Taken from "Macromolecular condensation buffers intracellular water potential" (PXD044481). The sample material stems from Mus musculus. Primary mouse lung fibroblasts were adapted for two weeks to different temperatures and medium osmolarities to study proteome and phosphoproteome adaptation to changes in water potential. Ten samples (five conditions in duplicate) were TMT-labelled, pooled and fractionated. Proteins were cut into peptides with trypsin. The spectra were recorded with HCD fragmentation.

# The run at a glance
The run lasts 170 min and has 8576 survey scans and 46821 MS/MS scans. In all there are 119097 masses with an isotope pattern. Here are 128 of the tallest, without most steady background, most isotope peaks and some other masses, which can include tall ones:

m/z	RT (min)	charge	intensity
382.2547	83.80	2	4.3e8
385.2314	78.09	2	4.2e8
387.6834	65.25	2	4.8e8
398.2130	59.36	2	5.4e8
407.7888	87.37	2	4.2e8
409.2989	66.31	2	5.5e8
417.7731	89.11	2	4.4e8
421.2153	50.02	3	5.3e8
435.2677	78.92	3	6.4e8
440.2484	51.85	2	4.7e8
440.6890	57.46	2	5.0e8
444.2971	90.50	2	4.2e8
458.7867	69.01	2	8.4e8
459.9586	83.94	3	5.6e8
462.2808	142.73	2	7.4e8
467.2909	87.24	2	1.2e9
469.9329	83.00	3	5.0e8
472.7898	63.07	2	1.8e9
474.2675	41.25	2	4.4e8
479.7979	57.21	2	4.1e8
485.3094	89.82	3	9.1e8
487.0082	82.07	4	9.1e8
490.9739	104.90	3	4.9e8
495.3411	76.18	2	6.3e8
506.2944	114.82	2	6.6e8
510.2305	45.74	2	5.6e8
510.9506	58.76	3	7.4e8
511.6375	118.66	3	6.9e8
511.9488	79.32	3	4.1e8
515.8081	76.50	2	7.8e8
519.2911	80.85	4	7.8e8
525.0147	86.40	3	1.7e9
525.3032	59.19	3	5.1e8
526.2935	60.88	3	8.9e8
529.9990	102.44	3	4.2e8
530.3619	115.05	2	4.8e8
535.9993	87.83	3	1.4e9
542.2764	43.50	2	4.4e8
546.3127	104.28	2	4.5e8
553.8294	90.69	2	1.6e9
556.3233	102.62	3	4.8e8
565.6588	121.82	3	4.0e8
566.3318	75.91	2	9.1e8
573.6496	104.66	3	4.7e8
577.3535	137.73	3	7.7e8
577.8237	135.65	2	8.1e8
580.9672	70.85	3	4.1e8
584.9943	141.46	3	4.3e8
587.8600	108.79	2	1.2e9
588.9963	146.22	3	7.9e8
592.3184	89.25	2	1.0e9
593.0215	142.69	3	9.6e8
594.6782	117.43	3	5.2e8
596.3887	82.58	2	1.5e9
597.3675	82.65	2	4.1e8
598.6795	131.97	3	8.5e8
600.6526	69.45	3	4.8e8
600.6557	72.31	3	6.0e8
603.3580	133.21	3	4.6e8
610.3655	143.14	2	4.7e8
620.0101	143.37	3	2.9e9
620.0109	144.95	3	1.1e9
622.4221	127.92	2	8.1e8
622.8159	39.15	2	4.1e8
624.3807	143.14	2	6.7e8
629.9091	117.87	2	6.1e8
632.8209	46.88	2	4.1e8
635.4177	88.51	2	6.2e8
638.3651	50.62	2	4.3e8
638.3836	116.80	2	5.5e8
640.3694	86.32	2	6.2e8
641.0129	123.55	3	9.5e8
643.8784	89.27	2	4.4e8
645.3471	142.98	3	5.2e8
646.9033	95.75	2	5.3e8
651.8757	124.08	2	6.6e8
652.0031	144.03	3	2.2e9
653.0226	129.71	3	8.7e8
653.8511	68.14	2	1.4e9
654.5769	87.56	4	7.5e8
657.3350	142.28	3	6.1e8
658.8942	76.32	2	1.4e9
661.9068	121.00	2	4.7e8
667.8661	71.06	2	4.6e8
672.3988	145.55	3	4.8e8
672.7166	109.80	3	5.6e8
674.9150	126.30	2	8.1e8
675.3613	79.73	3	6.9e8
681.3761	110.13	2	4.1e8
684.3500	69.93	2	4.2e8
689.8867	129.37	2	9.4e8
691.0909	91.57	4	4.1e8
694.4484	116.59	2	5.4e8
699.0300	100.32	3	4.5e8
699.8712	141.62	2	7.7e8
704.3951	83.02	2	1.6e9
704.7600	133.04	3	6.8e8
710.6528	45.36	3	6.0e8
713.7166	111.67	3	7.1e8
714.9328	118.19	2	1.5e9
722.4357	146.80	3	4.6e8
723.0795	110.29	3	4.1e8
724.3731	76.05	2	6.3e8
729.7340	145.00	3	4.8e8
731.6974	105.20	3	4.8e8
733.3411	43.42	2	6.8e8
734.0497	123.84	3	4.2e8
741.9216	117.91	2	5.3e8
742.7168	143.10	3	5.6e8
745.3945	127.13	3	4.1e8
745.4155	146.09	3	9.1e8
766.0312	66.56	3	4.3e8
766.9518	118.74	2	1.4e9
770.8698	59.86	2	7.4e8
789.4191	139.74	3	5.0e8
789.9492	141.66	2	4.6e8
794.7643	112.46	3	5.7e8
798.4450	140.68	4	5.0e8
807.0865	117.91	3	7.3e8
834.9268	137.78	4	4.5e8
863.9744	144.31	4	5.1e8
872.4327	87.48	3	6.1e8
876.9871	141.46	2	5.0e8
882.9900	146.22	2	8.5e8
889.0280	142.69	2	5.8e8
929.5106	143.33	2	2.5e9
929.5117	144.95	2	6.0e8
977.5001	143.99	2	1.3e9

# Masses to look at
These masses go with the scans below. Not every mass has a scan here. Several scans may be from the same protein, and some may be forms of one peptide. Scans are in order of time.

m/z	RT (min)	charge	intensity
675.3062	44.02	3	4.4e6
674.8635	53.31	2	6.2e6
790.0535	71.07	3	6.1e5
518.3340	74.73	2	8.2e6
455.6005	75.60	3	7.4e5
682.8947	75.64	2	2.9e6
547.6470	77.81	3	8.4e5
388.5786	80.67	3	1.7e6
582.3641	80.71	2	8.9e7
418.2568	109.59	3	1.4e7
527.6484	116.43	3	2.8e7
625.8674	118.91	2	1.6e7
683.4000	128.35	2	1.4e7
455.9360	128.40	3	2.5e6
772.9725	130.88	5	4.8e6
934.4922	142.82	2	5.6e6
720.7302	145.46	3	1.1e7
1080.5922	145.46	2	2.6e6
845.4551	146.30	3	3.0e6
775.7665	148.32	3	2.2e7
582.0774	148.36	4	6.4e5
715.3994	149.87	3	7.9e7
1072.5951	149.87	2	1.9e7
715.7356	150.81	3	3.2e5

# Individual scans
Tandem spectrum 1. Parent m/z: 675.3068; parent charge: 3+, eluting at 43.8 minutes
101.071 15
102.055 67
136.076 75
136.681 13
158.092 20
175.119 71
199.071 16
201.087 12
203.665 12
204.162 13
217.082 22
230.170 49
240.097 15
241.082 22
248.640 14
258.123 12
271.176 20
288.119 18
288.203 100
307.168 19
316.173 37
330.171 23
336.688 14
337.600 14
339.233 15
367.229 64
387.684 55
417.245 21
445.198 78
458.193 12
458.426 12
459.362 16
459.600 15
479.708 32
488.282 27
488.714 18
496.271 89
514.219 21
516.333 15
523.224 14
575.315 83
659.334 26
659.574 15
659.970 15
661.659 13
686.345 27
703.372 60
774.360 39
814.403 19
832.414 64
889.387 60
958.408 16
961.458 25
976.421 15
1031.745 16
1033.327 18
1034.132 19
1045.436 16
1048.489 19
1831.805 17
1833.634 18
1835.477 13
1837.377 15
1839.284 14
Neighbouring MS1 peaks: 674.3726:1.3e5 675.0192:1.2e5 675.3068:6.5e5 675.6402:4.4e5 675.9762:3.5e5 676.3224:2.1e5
ID: [TMT6plex]-HEYDDSSEEQSAEIR (prob. 99%)
Protein: a variant or close relative of RNA-binding protein 10 (Rbm10, Q99KG3)
Assignments:
- imm Q, 101.07
- imm E, 102.06
- imm Y, 136.08
- y1-NH3, 158.09
- y1, 175.12
- int SE-H2O, 199.07
- int AE, 201.09
- int SE, 217.08
- whole tag, 230.17
- b2^2, 248.64
- y2-NH3, 271.18
- int SAE, 288.12
- y2, 288.20
- b3^2, 330.17
- a1, 339.23
- b1, 367.23
- b4^2, 387.68
- y3, 417.25
- b5^2, 445.20
- b6-H2O^2, 479.71
- y4, 488.28
- b6^2, 488.71
- b2, 496.27
- b7-H2O^2, 523.22
- y5, 575.32
- b3, 659.33
- y6-NH3, 686.35
- y6, 703.37
- b4, 774.36
- y7-H2O, 814.40
- y7, 832.41
- b5, 889.39
- b6-H2O, 958.41
- y8, 961.46
- b6, 976.42
- b7-H2O, 1045.44
- y9, 1048.49

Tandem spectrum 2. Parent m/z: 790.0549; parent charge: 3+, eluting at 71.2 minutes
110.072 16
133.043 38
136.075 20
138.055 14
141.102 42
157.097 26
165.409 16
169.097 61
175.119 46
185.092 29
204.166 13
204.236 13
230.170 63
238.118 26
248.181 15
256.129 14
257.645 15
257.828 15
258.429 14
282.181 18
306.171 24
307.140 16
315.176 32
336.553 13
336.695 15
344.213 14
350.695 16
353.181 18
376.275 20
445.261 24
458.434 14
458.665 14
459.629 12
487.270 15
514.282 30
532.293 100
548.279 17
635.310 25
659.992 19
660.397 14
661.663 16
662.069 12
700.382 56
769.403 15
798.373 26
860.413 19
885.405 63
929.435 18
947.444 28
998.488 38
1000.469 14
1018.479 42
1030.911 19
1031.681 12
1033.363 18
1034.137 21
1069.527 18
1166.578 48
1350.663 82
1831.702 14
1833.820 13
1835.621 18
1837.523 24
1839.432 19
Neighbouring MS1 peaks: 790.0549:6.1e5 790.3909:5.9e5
ID: [TMT6plex]-NTSPAC[Carbamidomethyl]SAPSPALSYSSAGSAR (prob. 99%)
Protein: Tetratricopeptide repeat protein 28 (Ttc28, Q80XJ3)
Assignments:
- imm C(cam), 133.04
- imm Y, 136.08
- int PA-CO, 141.10
- int SP-CO, 157.10
- int PA, 169.10
- y1, 175.12
- int SP, 185.09
- whole tag, 230.17
- int SPA-H2O, 238.12
- int SPA, 256.13
- int PAL, 282.18
- y3-H2O, 315.18
- b1, 344.21
- int APSP, 353.18
- b2, 445.26
- b3-H2O, 514.28
- b3, 532.29
- y6, 548.28
- y7, 635.31
- b5, 700.38
- y8, 798.37
- b6, 860.41
- y9, 885.41
- b7-H2O, 929.44
- b7, 947.44
- y10, 998.49
- b8-H2O, 1000.47
- b8, 1018.48
- y11, 1069.53
- y12, 1166.58
- y14, 1350.66

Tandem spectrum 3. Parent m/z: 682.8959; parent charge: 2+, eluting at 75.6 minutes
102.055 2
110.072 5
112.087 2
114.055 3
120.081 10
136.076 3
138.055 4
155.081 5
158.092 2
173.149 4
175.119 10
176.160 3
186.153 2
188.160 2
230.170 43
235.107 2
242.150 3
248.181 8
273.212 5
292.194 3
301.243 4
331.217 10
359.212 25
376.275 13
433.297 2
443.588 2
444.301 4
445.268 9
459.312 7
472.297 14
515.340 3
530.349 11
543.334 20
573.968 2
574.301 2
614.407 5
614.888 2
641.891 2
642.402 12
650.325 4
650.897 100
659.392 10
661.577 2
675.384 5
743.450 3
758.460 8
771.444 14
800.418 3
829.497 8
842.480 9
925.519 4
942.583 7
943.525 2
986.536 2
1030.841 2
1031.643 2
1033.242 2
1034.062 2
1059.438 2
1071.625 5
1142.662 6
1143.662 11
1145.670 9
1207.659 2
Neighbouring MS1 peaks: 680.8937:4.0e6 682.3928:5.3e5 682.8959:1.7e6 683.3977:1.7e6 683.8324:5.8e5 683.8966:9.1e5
ID: [TMT6plex]-ELAVEAM[Oxidation]K[TMT6plex] (prob. 99%)
Protein: Filamin-binding LIM protein 1 (Fblim1, Q71FD7)
Assignments:
- imm E, 102.06
- whole tag, 230.17
- a1, 331.22
- b1, 359.21
- y1, 376.28
- a2, 444.30
- y2-CH4SO, 459.31
- b2, 472.30
- a3, 515.34
- y3-CH4SO, 530.35
- b3, 543.33
- a4, 614.41
- b4, 642.40
- precursor-CH4SO^2, 650.90
- y4-CH4SO, 659.39
- a5, 743.45
- y5-CH4SO, 758.46
- b5, 771.44
- y6-CH4SO, 829.50
- b6, 842.48
- b7-CH4SO, 925.52
- y7-CH4SO, 942.58

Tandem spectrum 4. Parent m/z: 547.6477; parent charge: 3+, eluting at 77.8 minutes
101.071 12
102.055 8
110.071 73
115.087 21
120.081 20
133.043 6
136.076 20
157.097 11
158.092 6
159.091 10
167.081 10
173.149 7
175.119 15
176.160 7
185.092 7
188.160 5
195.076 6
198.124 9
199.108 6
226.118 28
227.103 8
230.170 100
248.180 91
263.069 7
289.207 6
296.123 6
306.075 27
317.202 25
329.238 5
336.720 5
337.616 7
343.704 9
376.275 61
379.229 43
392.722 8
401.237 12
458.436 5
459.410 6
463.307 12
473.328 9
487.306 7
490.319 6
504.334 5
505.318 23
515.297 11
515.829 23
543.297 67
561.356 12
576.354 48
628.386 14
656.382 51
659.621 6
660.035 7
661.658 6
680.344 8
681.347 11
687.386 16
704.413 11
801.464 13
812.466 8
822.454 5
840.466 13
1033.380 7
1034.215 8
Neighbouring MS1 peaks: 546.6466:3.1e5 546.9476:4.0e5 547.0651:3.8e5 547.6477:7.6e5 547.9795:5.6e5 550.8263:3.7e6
ID: [TMT6plex]-SPELPSPQAEK[TMT6plex] (prob. 99%)
Protein: Mitochondrial disaggregase (Clpb, Q60649)
Assignments:
- imm Q, 101.07
- imm E, 102.06
- whole tag, 230.17
- a1, 289.21
- b1, 317.20
- y4-H2O^2, 343.70
- y1, 376.28
- y5-NH3^2, 392.72
- y5^2, 401.24
- y2-H2O, 487.31
- y2, 505.32
- a3, 515.30
- b3, 543.30
- y3, 576.35
- a4, 628.39
- b4, 656.38
- y4-NH3, 687.39
- y4, 704.41
- y5, 801.46
- a6, 812.47
- b6-H2O, 822.45
- b6, 840.47

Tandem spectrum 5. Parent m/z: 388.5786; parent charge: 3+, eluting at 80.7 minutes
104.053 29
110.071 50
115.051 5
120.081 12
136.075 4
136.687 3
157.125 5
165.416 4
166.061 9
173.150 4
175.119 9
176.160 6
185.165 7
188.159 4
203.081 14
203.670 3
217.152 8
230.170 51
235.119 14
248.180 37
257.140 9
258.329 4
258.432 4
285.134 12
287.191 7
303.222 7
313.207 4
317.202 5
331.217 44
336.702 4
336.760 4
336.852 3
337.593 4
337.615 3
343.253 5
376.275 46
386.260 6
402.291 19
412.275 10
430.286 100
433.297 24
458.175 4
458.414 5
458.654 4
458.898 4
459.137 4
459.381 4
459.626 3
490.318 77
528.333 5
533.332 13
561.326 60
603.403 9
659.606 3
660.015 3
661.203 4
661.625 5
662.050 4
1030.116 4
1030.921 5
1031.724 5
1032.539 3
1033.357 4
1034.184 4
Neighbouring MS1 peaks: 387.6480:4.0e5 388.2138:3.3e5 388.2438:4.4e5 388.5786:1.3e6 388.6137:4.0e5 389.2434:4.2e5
ID: [TMT6plex]-TVMIGGK[TMT6plex] (prob. 99%)
Protein: Glycogen phosphorylase, brain form (Pygb, Q8CI94)
Assignments:
- imm M, 104.05
- int GG, 115.05
- y2^2, 217.15
- whole tag, 230.17
- a1, 303.22
- b1, 331.22
- y1, 376.28
- a2, 402.29
- b2-H2O, 412.28
- b2, 430.29
- y2, 433.30
- y3, 490.32
- a3, 533.33
- b3, 561.33
- y4, 603.40

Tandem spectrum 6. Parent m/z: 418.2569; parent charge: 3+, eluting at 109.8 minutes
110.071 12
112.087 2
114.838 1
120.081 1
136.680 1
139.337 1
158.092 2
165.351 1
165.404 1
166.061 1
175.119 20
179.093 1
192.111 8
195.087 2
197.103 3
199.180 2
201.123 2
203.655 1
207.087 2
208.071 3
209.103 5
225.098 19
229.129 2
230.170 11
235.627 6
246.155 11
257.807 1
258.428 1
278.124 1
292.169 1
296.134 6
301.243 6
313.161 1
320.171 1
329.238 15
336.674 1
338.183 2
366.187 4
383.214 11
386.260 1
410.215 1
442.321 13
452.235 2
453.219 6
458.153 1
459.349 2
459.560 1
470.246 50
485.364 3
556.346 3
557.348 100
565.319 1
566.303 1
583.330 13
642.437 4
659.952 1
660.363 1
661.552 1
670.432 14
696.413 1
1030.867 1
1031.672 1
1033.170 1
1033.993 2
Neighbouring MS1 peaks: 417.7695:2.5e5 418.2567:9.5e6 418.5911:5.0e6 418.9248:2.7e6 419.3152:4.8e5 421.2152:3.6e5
ID: [TMT6plex]-VLDIISHAR (prob. 99%)
Protein: Large ribosomal subunit protein mL37 (Mrpl37, Q921S7)
Assignments:
- imm H, 110.07
- imm R-NH3, 112.09
- y1-NH3, 158.09
- y1, 175.12
- y3^2, 192.11
- int SH-CO, 197.10
- int IS, 201.12
- int SH-H2O, 207.09
- int HA, 209.10
- int SH, 225.10
- y2-NH3, 229.13
- whole tag, 230.17
- y4^2, 235.63
- y2, 246.16
- int SHA-H2O, 278.12
- y5^2, 292.17
- int SHA, 296.13
- a1, 301.24
- int ISH-H2O, 320.17
- b1, 329.24
- int ISH, 338.18
- y3-NH3, 366.19
- y3, 383.21
- b2, 442.32
- y4-H2O, 452.24
- y4-NH3, 453.22
- y4, 470.25
- b3, 557.35
- y5-H2O, 565.32
- y5-NH3, 566.30
- y5, 583.33
- a4, 642.44
- b4, 670.43
- y6, 696.41

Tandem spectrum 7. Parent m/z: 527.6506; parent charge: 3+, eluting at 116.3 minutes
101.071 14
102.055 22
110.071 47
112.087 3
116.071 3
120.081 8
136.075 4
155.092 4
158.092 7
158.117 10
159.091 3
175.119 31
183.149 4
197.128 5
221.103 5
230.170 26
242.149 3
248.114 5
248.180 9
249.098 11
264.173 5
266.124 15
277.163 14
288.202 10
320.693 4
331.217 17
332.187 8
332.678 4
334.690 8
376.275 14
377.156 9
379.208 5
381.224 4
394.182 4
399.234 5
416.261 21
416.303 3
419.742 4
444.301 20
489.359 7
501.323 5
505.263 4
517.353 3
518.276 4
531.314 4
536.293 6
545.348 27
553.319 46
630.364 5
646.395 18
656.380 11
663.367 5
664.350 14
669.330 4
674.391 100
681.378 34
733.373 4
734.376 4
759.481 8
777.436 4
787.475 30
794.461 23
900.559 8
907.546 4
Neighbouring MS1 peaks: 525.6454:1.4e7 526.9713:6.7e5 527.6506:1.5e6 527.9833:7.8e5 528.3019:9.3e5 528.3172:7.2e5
ID: [TMT6plex]-TLTEILQHQIR (prob. 99%)
Protein: Arylamine N-acetyltransferase 2 (Nat2, P50295) (or a close relative)
Assignments:
- imm Q, 101.07
- imm E, 102.06
- imm H, 110.07
- imm R-NH3, 112.09
- y1-NH3, 158.09
- y1, 175.12
- whole tag, 230.17
- int LQ, 242.15
- int QH, 266.12
- y4^2, 277.16
- y2, 288.20
- b1, 331.22
- y5-NH3^2, 332.68
- int LQH, 379.21
- int QHQ, 394.18
- y3-NH3, 399.23
- y3, 416.26
- a2, 416.30
- b2, 444.30
- a3, 517.35
- y4-NH3, 536.29
- b3, 545.35
- y4, 553.32
- a4, 646.40
- b4-H2O, 656.38
- y5-NH3, 664.35
- b4, 674.39
- y5, 681.38
- a5, 759.48
- y6-NH3, 777.44
- b5, 787.48
- y6, 794.46
- b6, 900.56
- y7, 907.55

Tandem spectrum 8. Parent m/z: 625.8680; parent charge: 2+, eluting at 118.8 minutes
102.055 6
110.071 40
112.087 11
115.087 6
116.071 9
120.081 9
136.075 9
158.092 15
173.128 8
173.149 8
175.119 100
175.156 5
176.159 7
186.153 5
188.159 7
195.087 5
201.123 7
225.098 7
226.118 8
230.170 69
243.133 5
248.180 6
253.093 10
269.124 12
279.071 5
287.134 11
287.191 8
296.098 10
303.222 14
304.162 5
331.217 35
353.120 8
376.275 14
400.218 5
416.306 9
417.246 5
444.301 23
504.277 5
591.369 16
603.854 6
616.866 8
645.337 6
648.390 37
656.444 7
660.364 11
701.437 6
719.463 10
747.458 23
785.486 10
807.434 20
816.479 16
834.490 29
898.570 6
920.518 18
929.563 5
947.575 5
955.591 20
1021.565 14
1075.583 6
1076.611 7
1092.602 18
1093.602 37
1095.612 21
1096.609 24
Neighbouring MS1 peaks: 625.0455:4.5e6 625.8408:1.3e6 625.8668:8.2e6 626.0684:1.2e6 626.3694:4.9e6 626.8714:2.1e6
ID: [TMT6plex]-TIFGVSLER (prob. 99%)
Protein: Arylamine N-acetyltransferase 2 (Nat2, P50295)
Assignments:
- imm E, 102.06
- imm R-NH3, 112.09
- imm F, 120.08
- y1-NH3, 158.09
- int SL-CO, 173.13
- y1, 175.12
- int SL, 201.12
- whole tag, 230.17
- int LE, 243.13
- y2-NH3, 287.13
- a1, 303.22
- y2, 304.16
- b1, 331.22
- y3-NH3, 400.22
- a2, 416.31
- y3, 417.25
- b2, 444.30
- y4, 504.28
- b3, 591.37
- precursor-H2O^2, 616.87
- b4, 648.39
- y6, 660.36
- a5, 719.46
- b5, 747.46
- y7, 807.43
- b6-H2O, 816.48
- b6, 834.49
- y8, 920.52
- b7-H2O, 929.56
- b7, 947.58
- b8, 1076.61

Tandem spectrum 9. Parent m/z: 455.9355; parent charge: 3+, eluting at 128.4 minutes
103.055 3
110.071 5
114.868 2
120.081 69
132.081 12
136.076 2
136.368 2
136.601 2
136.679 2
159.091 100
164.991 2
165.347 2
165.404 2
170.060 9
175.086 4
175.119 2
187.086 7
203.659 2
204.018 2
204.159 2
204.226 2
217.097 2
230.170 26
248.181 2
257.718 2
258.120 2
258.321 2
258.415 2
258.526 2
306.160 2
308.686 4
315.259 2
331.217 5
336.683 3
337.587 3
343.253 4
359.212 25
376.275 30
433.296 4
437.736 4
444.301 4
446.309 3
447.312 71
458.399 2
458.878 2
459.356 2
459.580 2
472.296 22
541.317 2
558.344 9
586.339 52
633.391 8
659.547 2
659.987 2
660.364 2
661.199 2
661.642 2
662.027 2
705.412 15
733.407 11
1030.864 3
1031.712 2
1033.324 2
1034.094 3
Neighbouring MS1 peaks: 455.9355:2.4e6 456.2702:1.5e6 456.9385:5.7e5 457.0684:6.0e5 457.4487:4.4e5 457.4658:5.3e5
ID: [TMT6plex]-ELNFWAK[TMT6plex] (prob. 95%)
Protein: Mitochondrial disaggregase (Clpb, Q60649)
Assignments:
- imm F, 120.08
- imm W, 159.09
- whole tag, 230.17
- y3-NH3^2, 308.69
- a1, 331.22
- b1, 359.21
- y1, 376.28
- a2, 444.30
- y2, 447.31
- b2, 472.30
- a3, 558.34
- b3, 586.34
- y3, 633.39
- a4, 705.41
- b4, 733.41

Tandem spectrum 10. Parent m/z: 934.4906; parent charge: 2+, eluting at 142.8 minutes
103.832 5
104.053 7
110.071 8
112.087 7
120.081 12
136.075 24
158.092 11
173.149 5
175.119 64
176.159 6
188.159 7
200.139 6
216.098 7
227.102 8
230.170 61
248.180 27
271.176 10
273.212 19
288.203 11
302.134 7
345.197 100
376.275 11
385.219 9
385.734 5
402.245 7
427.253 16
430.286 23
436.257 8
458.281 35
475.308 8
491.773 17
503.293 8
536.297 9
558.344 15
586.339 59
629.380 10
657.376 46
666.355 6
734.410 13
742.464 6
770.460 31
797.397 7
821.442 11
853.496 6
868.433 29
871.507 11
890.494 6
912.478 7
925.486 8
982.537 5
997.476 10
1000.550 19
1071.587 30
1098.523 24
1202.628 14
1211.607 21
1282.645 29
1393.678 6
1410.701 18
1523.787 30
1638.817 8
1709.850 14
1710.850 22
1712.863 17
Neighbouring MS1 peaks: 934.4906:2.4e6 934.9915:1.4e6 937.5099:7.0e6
ID: [TMT6plex]-DLQALTEAMYTNLR (prob. 99%)
Protein: Prostacyclin synthase (Ptgis, O35074)
Assignments:
- imm M, 104.05
- imm R-NH3, 112.09
- imm Y, 136.08
- y1-NH3, 158.09
- y1, 175.12
- int TN, 216.10
- whole tag, 230.17
- y2-NH3, 271.18
- y2, 288.20
- int TEA, 302.13
- b1, 345.20
- y3-NH3, 385.22
- y3, 402.25
- a2, 430.29
- b2, 458.28
- y4, 503.29
- a3, 558.34
- b3, 586.34
- a4, 629.38
- b4, 657.38
- y5, 666.36
- a5, 742.46
- b5, 770.46
- y6, 797.40
- b6-H2O, 853.50
- y7, 868.43
- b6, 871.51
- precursor-H2O^2, 925.49
- b7-H2O, 982.54
- y8, 997.48
- b7, 1000.55
- b8, 1071.59
- y9, 1098.52
- b9, 1202.63
- y10, 1211.61
- y11, 1282.65
- y12-NH3, 1393.68
- y12, 1410.70
- y13, 1523.79

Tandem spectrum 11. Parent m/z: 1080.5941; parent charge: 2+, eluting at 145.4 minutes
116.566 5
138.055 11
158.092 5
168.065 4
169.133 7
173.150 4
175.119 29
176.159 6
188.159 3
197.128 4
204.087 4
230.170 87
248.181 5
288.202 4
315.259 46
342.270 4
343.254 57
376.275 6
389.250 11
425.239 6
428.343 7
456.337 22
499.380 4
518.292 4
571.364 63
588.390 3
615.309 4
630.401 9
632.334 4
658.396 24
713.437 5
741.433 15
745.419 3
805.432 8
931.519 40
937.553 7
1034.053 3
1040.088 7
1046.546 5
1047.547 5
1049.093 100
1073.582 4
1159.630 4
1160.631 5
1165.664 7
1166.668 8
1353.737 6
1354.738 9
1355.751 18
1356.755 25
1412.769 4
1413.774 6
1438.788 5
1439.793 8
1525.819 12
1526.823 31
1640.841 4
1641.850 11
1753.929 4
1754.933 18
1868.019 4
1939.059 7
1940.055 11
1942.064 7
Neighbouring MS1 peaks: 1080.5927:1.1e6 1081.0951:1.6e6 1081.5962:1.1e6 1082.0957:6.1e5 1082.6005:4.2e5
ID: [TMT6plex]-ILDSM[Oxidation]PVLDSVLNETLR (prob. 99%)
Protein: Prostacyclin synthase (Ptgis, O35074)
Assignments:
- y1-NH3, 158.09
- int PV-CO, 169.13
- y1, 175.12
- int PV, 197.13
- whole tag, 230.17
- y2, 288.20
- a1, 315.26
- b1, 343.25
- y3, 389.25
- int PVLD, 425.24
- a2, 428.34
- b2, 456.34
- y4, 518.29
- b3, 571.36
- y5-NH3, 615.31
- a4, 630.40
- y5, 632.33
- b4, 658.40
- b5-CH4SO, 741.43
- y6, 745.42
- b5, 805.43
- y8, 931.52
- b7-CH4SO, 937.55
- y9, 1046.55
- y9 iso1, 1047.55
- y10, 1159.63
- y10 iso1, 1160.63
- b9-CH4SO, 1165.66
- b9-CH4SO iso1, 1166.67
- y12, 1355.75
- y12 iso1, 1356.76
- y13-CH4SO, 1438.79
- y13-CH4SO iso1, 1439.79
- y14-CH4SO, 1525.82
- y15-CH4SO, 1640.84
- b14-H2O, 1753.93

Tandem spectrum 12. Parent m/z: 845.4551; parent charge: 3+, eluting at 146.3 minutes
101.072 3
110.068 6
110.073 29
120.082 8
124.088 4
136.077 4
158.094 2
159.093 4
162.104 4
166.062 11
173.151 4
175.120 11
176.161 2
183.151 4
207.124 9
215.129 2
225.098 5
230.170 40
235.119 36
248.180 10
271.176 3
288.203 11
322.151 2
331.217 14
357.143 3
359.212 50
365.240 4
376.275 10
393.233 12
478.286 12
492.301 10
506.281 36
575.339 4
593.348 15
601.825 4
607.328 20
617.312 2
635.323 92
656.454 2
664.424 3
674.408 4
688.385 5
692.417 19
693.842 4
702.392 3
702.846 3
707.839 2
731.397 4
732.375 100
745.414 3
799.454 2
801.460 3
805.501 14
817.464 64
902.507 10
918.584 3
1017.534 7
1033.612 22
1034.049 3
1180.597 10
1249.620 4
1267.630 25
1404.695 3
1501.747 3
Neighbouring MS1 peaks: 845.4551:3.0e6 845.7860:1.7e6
ID: [TMT6plex]-YVTVLLDPHSYDTVVWELR (prob. 99%)
Protein: Prostacyclin synthase (Ptgis, O35074)
Assignments:
- imm H, 110.07
- imm Y, 136.08
- y1-NH3, 158.09
- imm W, 159.09
- y1, 175.12
- whole tag, 230.17
- y2-NH3, 271.18
- y2, 288.20
- int PHS, 322.15
- a1, 365.24
- b1, 393.23
- b2, 492.30
- b3-H2O, 575.34
- b3, 593.35
- a4, 664.42
- b4-H2O, 674.41
- b4, 692.42
- y11-H2O^2, 693.84
- y5, 702.39
- y11^2, 702.85
- y6, 801.46
- b5, 805.50
- y7, 902.51
- b6, 918.58
- y8, 1017.53
- b7, 1033.61
- y9, 1180.60
- y10-H2O, 1249.62
- y10, 1267.63
- y11, 1404.70
- y12, 1501.75

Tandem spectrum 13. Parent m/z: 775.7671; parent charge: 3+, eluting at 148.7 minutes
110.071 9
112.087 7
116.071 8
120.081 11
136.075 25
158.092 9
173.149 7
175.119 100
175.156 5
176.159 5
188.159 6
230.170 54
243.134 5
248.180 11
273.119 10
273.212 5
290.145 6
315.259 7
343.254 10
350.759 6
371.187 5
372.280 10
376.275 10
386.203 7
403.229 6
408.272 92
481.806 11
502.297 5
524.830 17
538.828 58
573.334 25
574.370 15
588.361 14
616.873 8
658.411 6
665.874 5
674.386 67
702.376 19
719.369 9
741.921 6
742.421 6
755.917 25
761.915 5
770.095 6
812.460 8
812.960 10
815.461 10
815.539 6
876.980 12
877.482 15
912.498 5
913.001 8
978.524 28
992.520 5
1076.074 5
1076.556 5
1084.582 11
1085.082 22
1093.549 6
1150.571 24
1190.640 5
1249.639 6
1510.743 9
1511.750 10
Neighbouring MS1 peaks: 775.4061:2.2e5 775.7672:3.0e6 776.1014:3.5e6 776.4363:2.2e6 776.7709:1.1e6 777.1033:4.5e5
ID: [TMT6plex]-LK[TMT6plex]DFNVGDYIEAVLDR (prob. 99%)
Protein: Glycogen phosphorylase, brain form (Pygb, Q8CI94)
Assignments:
- imm R-NH3, 112.09
- imm F, 120.08
- imm Y, 136.08
- y1-NH3, 158.09
- y1, 175.12
- whole tag, 230.17
- int IE, 243.13
- y2-NH3, 273.12
- y2, 290.15
- a1, 315.26
- b1, 343.25
- b2^2, 350.76
- y3-NH3, 386.20
- y3, 403.23
- b3^2, 408.27
- b4^2, 481.81
- y4, 502.30
- b5^2, 538.83
- y5, 573.33
- b6^2, 588.36
- b7^2, 616.87
- b8-NH3^2, 665.87
- b8^2, 674.39
- y6, 702.38
- b9^2, 755.92
- precursor-NH3^3, 770.10
- b10^2, 812.46
- b10^2 iso1, 812.96
- y7, 815.46
- b3, 815.54
- b11^2, 876.98
- b11^2 iso1, 877.48
- b12^2, 912.50
- b12^2 iso1, 913.00
- y8, 978.52
- y9, 1093.55
- y10, 1150.57
- y11, 1249.64
- y13, 1510.74
- y13 iso1, 1511.75

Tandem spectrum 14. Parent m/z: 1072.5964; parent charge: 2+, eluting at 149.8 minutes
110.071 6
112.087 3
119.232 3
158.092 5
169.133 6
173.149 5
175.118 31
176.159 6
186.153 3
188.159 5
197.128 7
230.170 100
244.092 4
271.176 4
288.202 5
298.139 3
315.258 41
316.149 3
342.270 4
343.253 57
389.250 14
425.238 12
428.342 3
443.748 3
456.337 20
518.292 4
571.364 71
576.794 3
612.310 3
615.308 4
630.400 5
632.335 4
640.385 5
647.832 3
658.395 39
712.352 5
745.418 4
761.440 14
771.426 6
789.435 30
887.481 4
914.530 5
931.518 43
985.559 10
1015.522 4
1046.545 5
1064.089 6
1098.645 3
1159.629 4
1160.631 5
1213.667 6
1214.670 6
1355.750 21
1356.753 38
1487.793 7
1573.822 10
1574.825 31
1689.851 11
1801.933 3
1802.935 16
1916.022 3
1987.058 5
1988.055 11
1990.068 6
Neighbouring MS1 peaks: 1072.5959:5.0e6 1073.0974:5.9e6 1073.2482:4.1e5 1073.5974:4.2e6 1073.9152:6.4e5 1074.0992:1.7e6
Compared with scan 11, the neutral mass is about 16.00 Da lighter. The peaks in common include that scan's y3, y4, y5, y6, y8, y9, y10 and y12. Shifted by that mass: that scan's b5 to 789.44.
ID: [TMT6plex]-ILDSMPVLDSVLNETLR (prob. 99%)
Protein: Prostacyclin synthase (Ptgis, O35074)
Assignments:
- imm R-NH3, 112.09
- y1-NH3, 158.09
- int PV-CO, 169.13
- y1, 175.12
- int PV, 197.13
- whole tag, 230.17
- int NE, 244.09
- y2-NH3, 271.18
- y2, 288.20
- int LDS-H2O, 298.14
- a1, 315.26
- int LDS, 316.15
- b1, 343.25
- y3, 389.25
- int PVLD, 425.24
- a2, 428.34
- b2, 456.34
- y4, 518.29
- b3, 571.36
- y5-NH3, 615.31
- a4, 630.40
- y5, 632.34
- b4-H2O, 640.39
- b4, 658.40
- y6, 745.42
- a5, 761.44
- b5-H2O, 771.43
- b5, 789.44
- y8, 931.52
- b7, 985.56
- y9, 1046.55
- precursor-NH3^2, 1064.09
- b8, 1098.65
- y10, 1159.63
- y10 iso1, 1160.63
- b9, 1213.67
- b9 iso1, 1214.67
- y12, 1355.75
- y14, 1573.82
- y16, 1801.93

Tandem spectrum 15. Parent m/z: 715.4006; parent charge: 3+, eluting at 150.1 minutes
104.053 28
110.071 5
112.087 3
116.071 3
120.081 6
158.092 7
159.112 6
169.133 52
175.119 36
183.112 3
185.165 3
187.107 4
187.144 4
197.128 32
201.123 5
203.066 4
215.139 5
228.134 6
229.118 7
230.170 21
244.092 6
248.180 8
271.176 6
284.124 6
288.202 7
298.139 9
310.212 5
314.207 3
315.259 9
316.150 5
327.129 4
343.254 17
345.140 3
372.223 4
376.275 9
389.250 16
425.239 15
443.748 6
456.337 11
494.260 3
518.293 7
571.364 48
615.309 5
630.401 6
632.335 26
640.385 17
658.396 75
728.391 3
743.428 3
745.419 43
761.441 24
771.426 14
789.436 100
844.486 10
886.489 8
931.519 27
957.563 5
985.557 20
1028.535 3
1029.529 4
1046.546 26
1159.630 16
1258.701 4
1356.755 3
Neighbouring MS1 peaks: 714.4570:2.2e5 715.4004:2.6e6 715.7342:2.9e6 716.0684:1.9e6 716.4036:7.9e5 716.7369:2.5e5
The same neutral mass as scan 14, in a different charge state and at about the same time. The peaks in common include scan 14's y2, y3, y4, y5, y6, y8, y9 and y10.
ID: [TMT6plex]-ILDSMPVLDSVLNETLR (prob. 99%)
Protein: Prostacyclin synthase (Ptgis, O35074)
Assignments:
- imm M, 104.05
- imm R-NH3, 112.09
- y1-NH3, 158.09
- int SV-CO, 159.11
- int PV-CO, 169.13
- y1, 175.12
- int SV, 187.11
- int TL-CO, 187.14
- int PV, 197.13
- int LD-CO, 201.12
- int DS, 203.07
- int TL, 215.14
- int LN, 228.13
- int LD, 229.12
- whole tag, 230.17
- int NE, 244.09
- y2-NH3, 271.18
- y2, 288.20
- int LDS-H2O, 298.14
- int PVL, 310.21
- a1, 315.26
- int LDS, 316.15
- int NET-H2O, 327.13
- b1, 343.25
- int NET, 345.14
- y3-NH3, 372.22
- y3, 389.25
- int PVLD, 425.24
- b2, 456.34
- y4, 518.29
- b3, 571.36
- y5-NH3, 615.31
- a4, 630.40
- y5, 632.34
- b4-H2O, 640.39
- b4, 658.40
- y6-NH3, 728.39
- y6, 745.42
- a5, 761.44
- b5-H2O, 771.43
- b5, 789.44
- y7, 844.49
- b6, 886.49
- y8, 931.52
- a7, 957.56
- b7, 985.56
- y9-H2O, 1028.54
- y9-NH3, 1029.53
- y9, 1046.55
- y10, 1159.63
- y11, 1258.70

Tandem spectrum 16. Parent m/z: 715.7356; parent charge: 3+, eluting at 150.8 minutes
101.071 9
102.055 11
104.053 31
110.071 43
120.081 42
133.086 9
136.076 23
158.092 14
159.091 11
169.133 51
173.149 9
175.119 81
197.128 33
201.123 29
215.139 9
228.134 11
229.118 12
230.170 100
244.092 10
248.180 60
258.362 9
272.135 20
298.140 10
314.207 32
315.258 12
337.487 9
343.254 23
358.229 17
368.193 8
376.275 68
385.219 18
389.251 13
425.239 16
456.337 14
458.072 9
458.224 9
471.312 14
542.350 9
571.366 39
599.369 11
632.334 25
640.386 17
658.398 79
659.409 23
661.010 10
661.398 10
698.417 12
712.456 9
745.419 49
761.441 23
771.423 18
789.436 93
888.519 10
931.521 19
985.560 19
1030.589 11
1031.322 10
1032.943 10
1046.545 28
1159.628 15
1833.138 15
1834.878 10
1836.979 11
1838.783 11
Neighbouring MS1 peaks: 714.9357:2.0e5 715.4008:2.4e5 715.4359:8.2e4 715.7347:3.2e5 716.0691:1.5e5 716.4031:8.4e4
ID: [TMT6plex]-ILDSMPVLDSVLNETLR at M+1 (prob. 99%)
Protein: Prostacyclin synthase (Ptgis, O35074)
Assignments:
- imm E, 102.06
- imm M, 104.05
- y1-NH3, 158.09
- y1, 175.12
- whole tag, 230.17
- a1, 315.26
- b1, 343.25
- y3, 389.25
- int PVLD, 425.24
- b2, 456.34
- int LNET, 458.22
- b3, 571.37
- y5, 632.33
- b4-H2O, 640.39
- b4, 658.40
- y6, 745.42
- a5, 761.44
- b5-H2O, 771.42
- b5, 789.44
- y8, 931.52
- b7, 985.56
- y9, 1046.55
- y10, 1159.63

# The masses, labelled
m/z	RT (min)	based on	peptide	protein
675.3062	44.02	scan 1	[TMT6plex]-HEYDDSSEEQSAEIR	a variant or close relative of Rbm10
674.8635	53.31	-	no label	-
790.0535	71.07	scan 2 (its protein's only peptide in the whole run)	[TMT6plex]-NTSPAC[Carbamidomethyl]SAPSPALSYSSAGSAR	Ttc28 (rests on one peptide)
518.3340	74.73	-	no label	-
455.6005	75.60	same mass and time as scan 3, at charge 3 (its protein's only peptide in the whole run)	[TMT6plex]-ELAVEAM[Oxidation]K[TMT6plex]	Fblim1 (rests on one peptide)
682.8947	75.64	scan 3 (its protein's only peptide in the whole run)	[TMT6plex]-ELAVEAM[Oxidation]K[TMT6plex]	Fblim1 (rests on one peptide)
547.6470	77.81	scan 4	[TMT6plex]-SPELPSPQAEK[TMT6plex]	Clpb
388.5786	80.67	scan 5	[TMT6plex]-TVMIGGK[TMT6plex]	Pygb
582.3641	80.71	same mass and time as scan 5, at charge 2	[TMT6plex]-TVMIGGK[TMT6plex]	Pygb
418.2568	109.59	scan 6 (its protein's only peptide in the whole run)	[TMT6plex]-VLDIISHAR	Mrpl37 (rests on one peptide)
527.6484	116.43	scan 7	[TMT6plex]-TLTEILQHQIR	Nat2 (or a close relative)
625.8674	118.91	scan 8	[TMT6plex]-TIFGVSLER	Nat2
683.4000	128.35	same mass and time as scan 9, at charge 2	[TMT6plex]-ELNFWAK[TMT6plex]	Clpb
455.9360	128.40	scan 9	[TMT6plex]-ELNFWAK[TMT6plex]	Clpb
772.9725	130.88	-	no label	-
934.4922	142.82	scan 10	[TMT6plex]-DLQALTEAMYTNLR	Ptgis
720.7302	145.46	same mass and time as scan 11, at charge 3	[TMT6plex]-ILDSM[Oxidation]PVLDSVLNETLR	Ptgis
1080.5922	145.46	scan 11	[TMT6plex]-ILDSM[Oxidation]PVLDSVLNETLR	Ptgis
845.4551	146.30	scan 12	[TMT6plex]-YVTVLLDPHSYDTVVWELR	Ptgis
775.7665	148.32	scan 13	[TMT6plex]-LK[TMT6plex]DFNVGDYIEAVLDR	Pygb
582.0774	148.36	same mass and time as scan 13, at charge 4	[TMT6plex]-LK[TMT6plex]DFNVGDYIEAVLDR	Pygb
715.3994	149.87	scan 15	[TMT6plex]-ILDSMPVLDSVLNETLR	Ptgis
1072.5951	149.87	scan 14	[TMT6plex]-ILDSMPVLDSVLNETLR	Ptgis
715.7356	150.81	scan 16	[TMT6plex]-ILDSMPVLDSVLNETLR at M+1	Ptgis

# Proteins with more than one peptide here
- Scans 4 and 9: 2 peptides of Mitochondrial disaggregase (Clpb, Q60649). These scans cover residues 553-559 and 633-643 of its 677 residues.
- Scans 5 and 13: 2 peptides of Glycogen phosphorylase, brain form (Pygb, Q8CI94). These scans cover residues 255-270 and 603-609 of its 843 residues.
- Scans 7 and 8: 2 peptides of Arylamine N-acetyltransferase 2 (Nat2, P50295). These scans cover residues 23-33 and 269-277 of its 290 residues. 1 of the peptides could also come from a close relative.
- Scans 10, 11, 12, 14, 15 and 16: 3 peptides of Prostacyclin synthase (Ptgis, O35074). These scans cover residues 74-92, 133-146 and 335-351 of its 501 residues.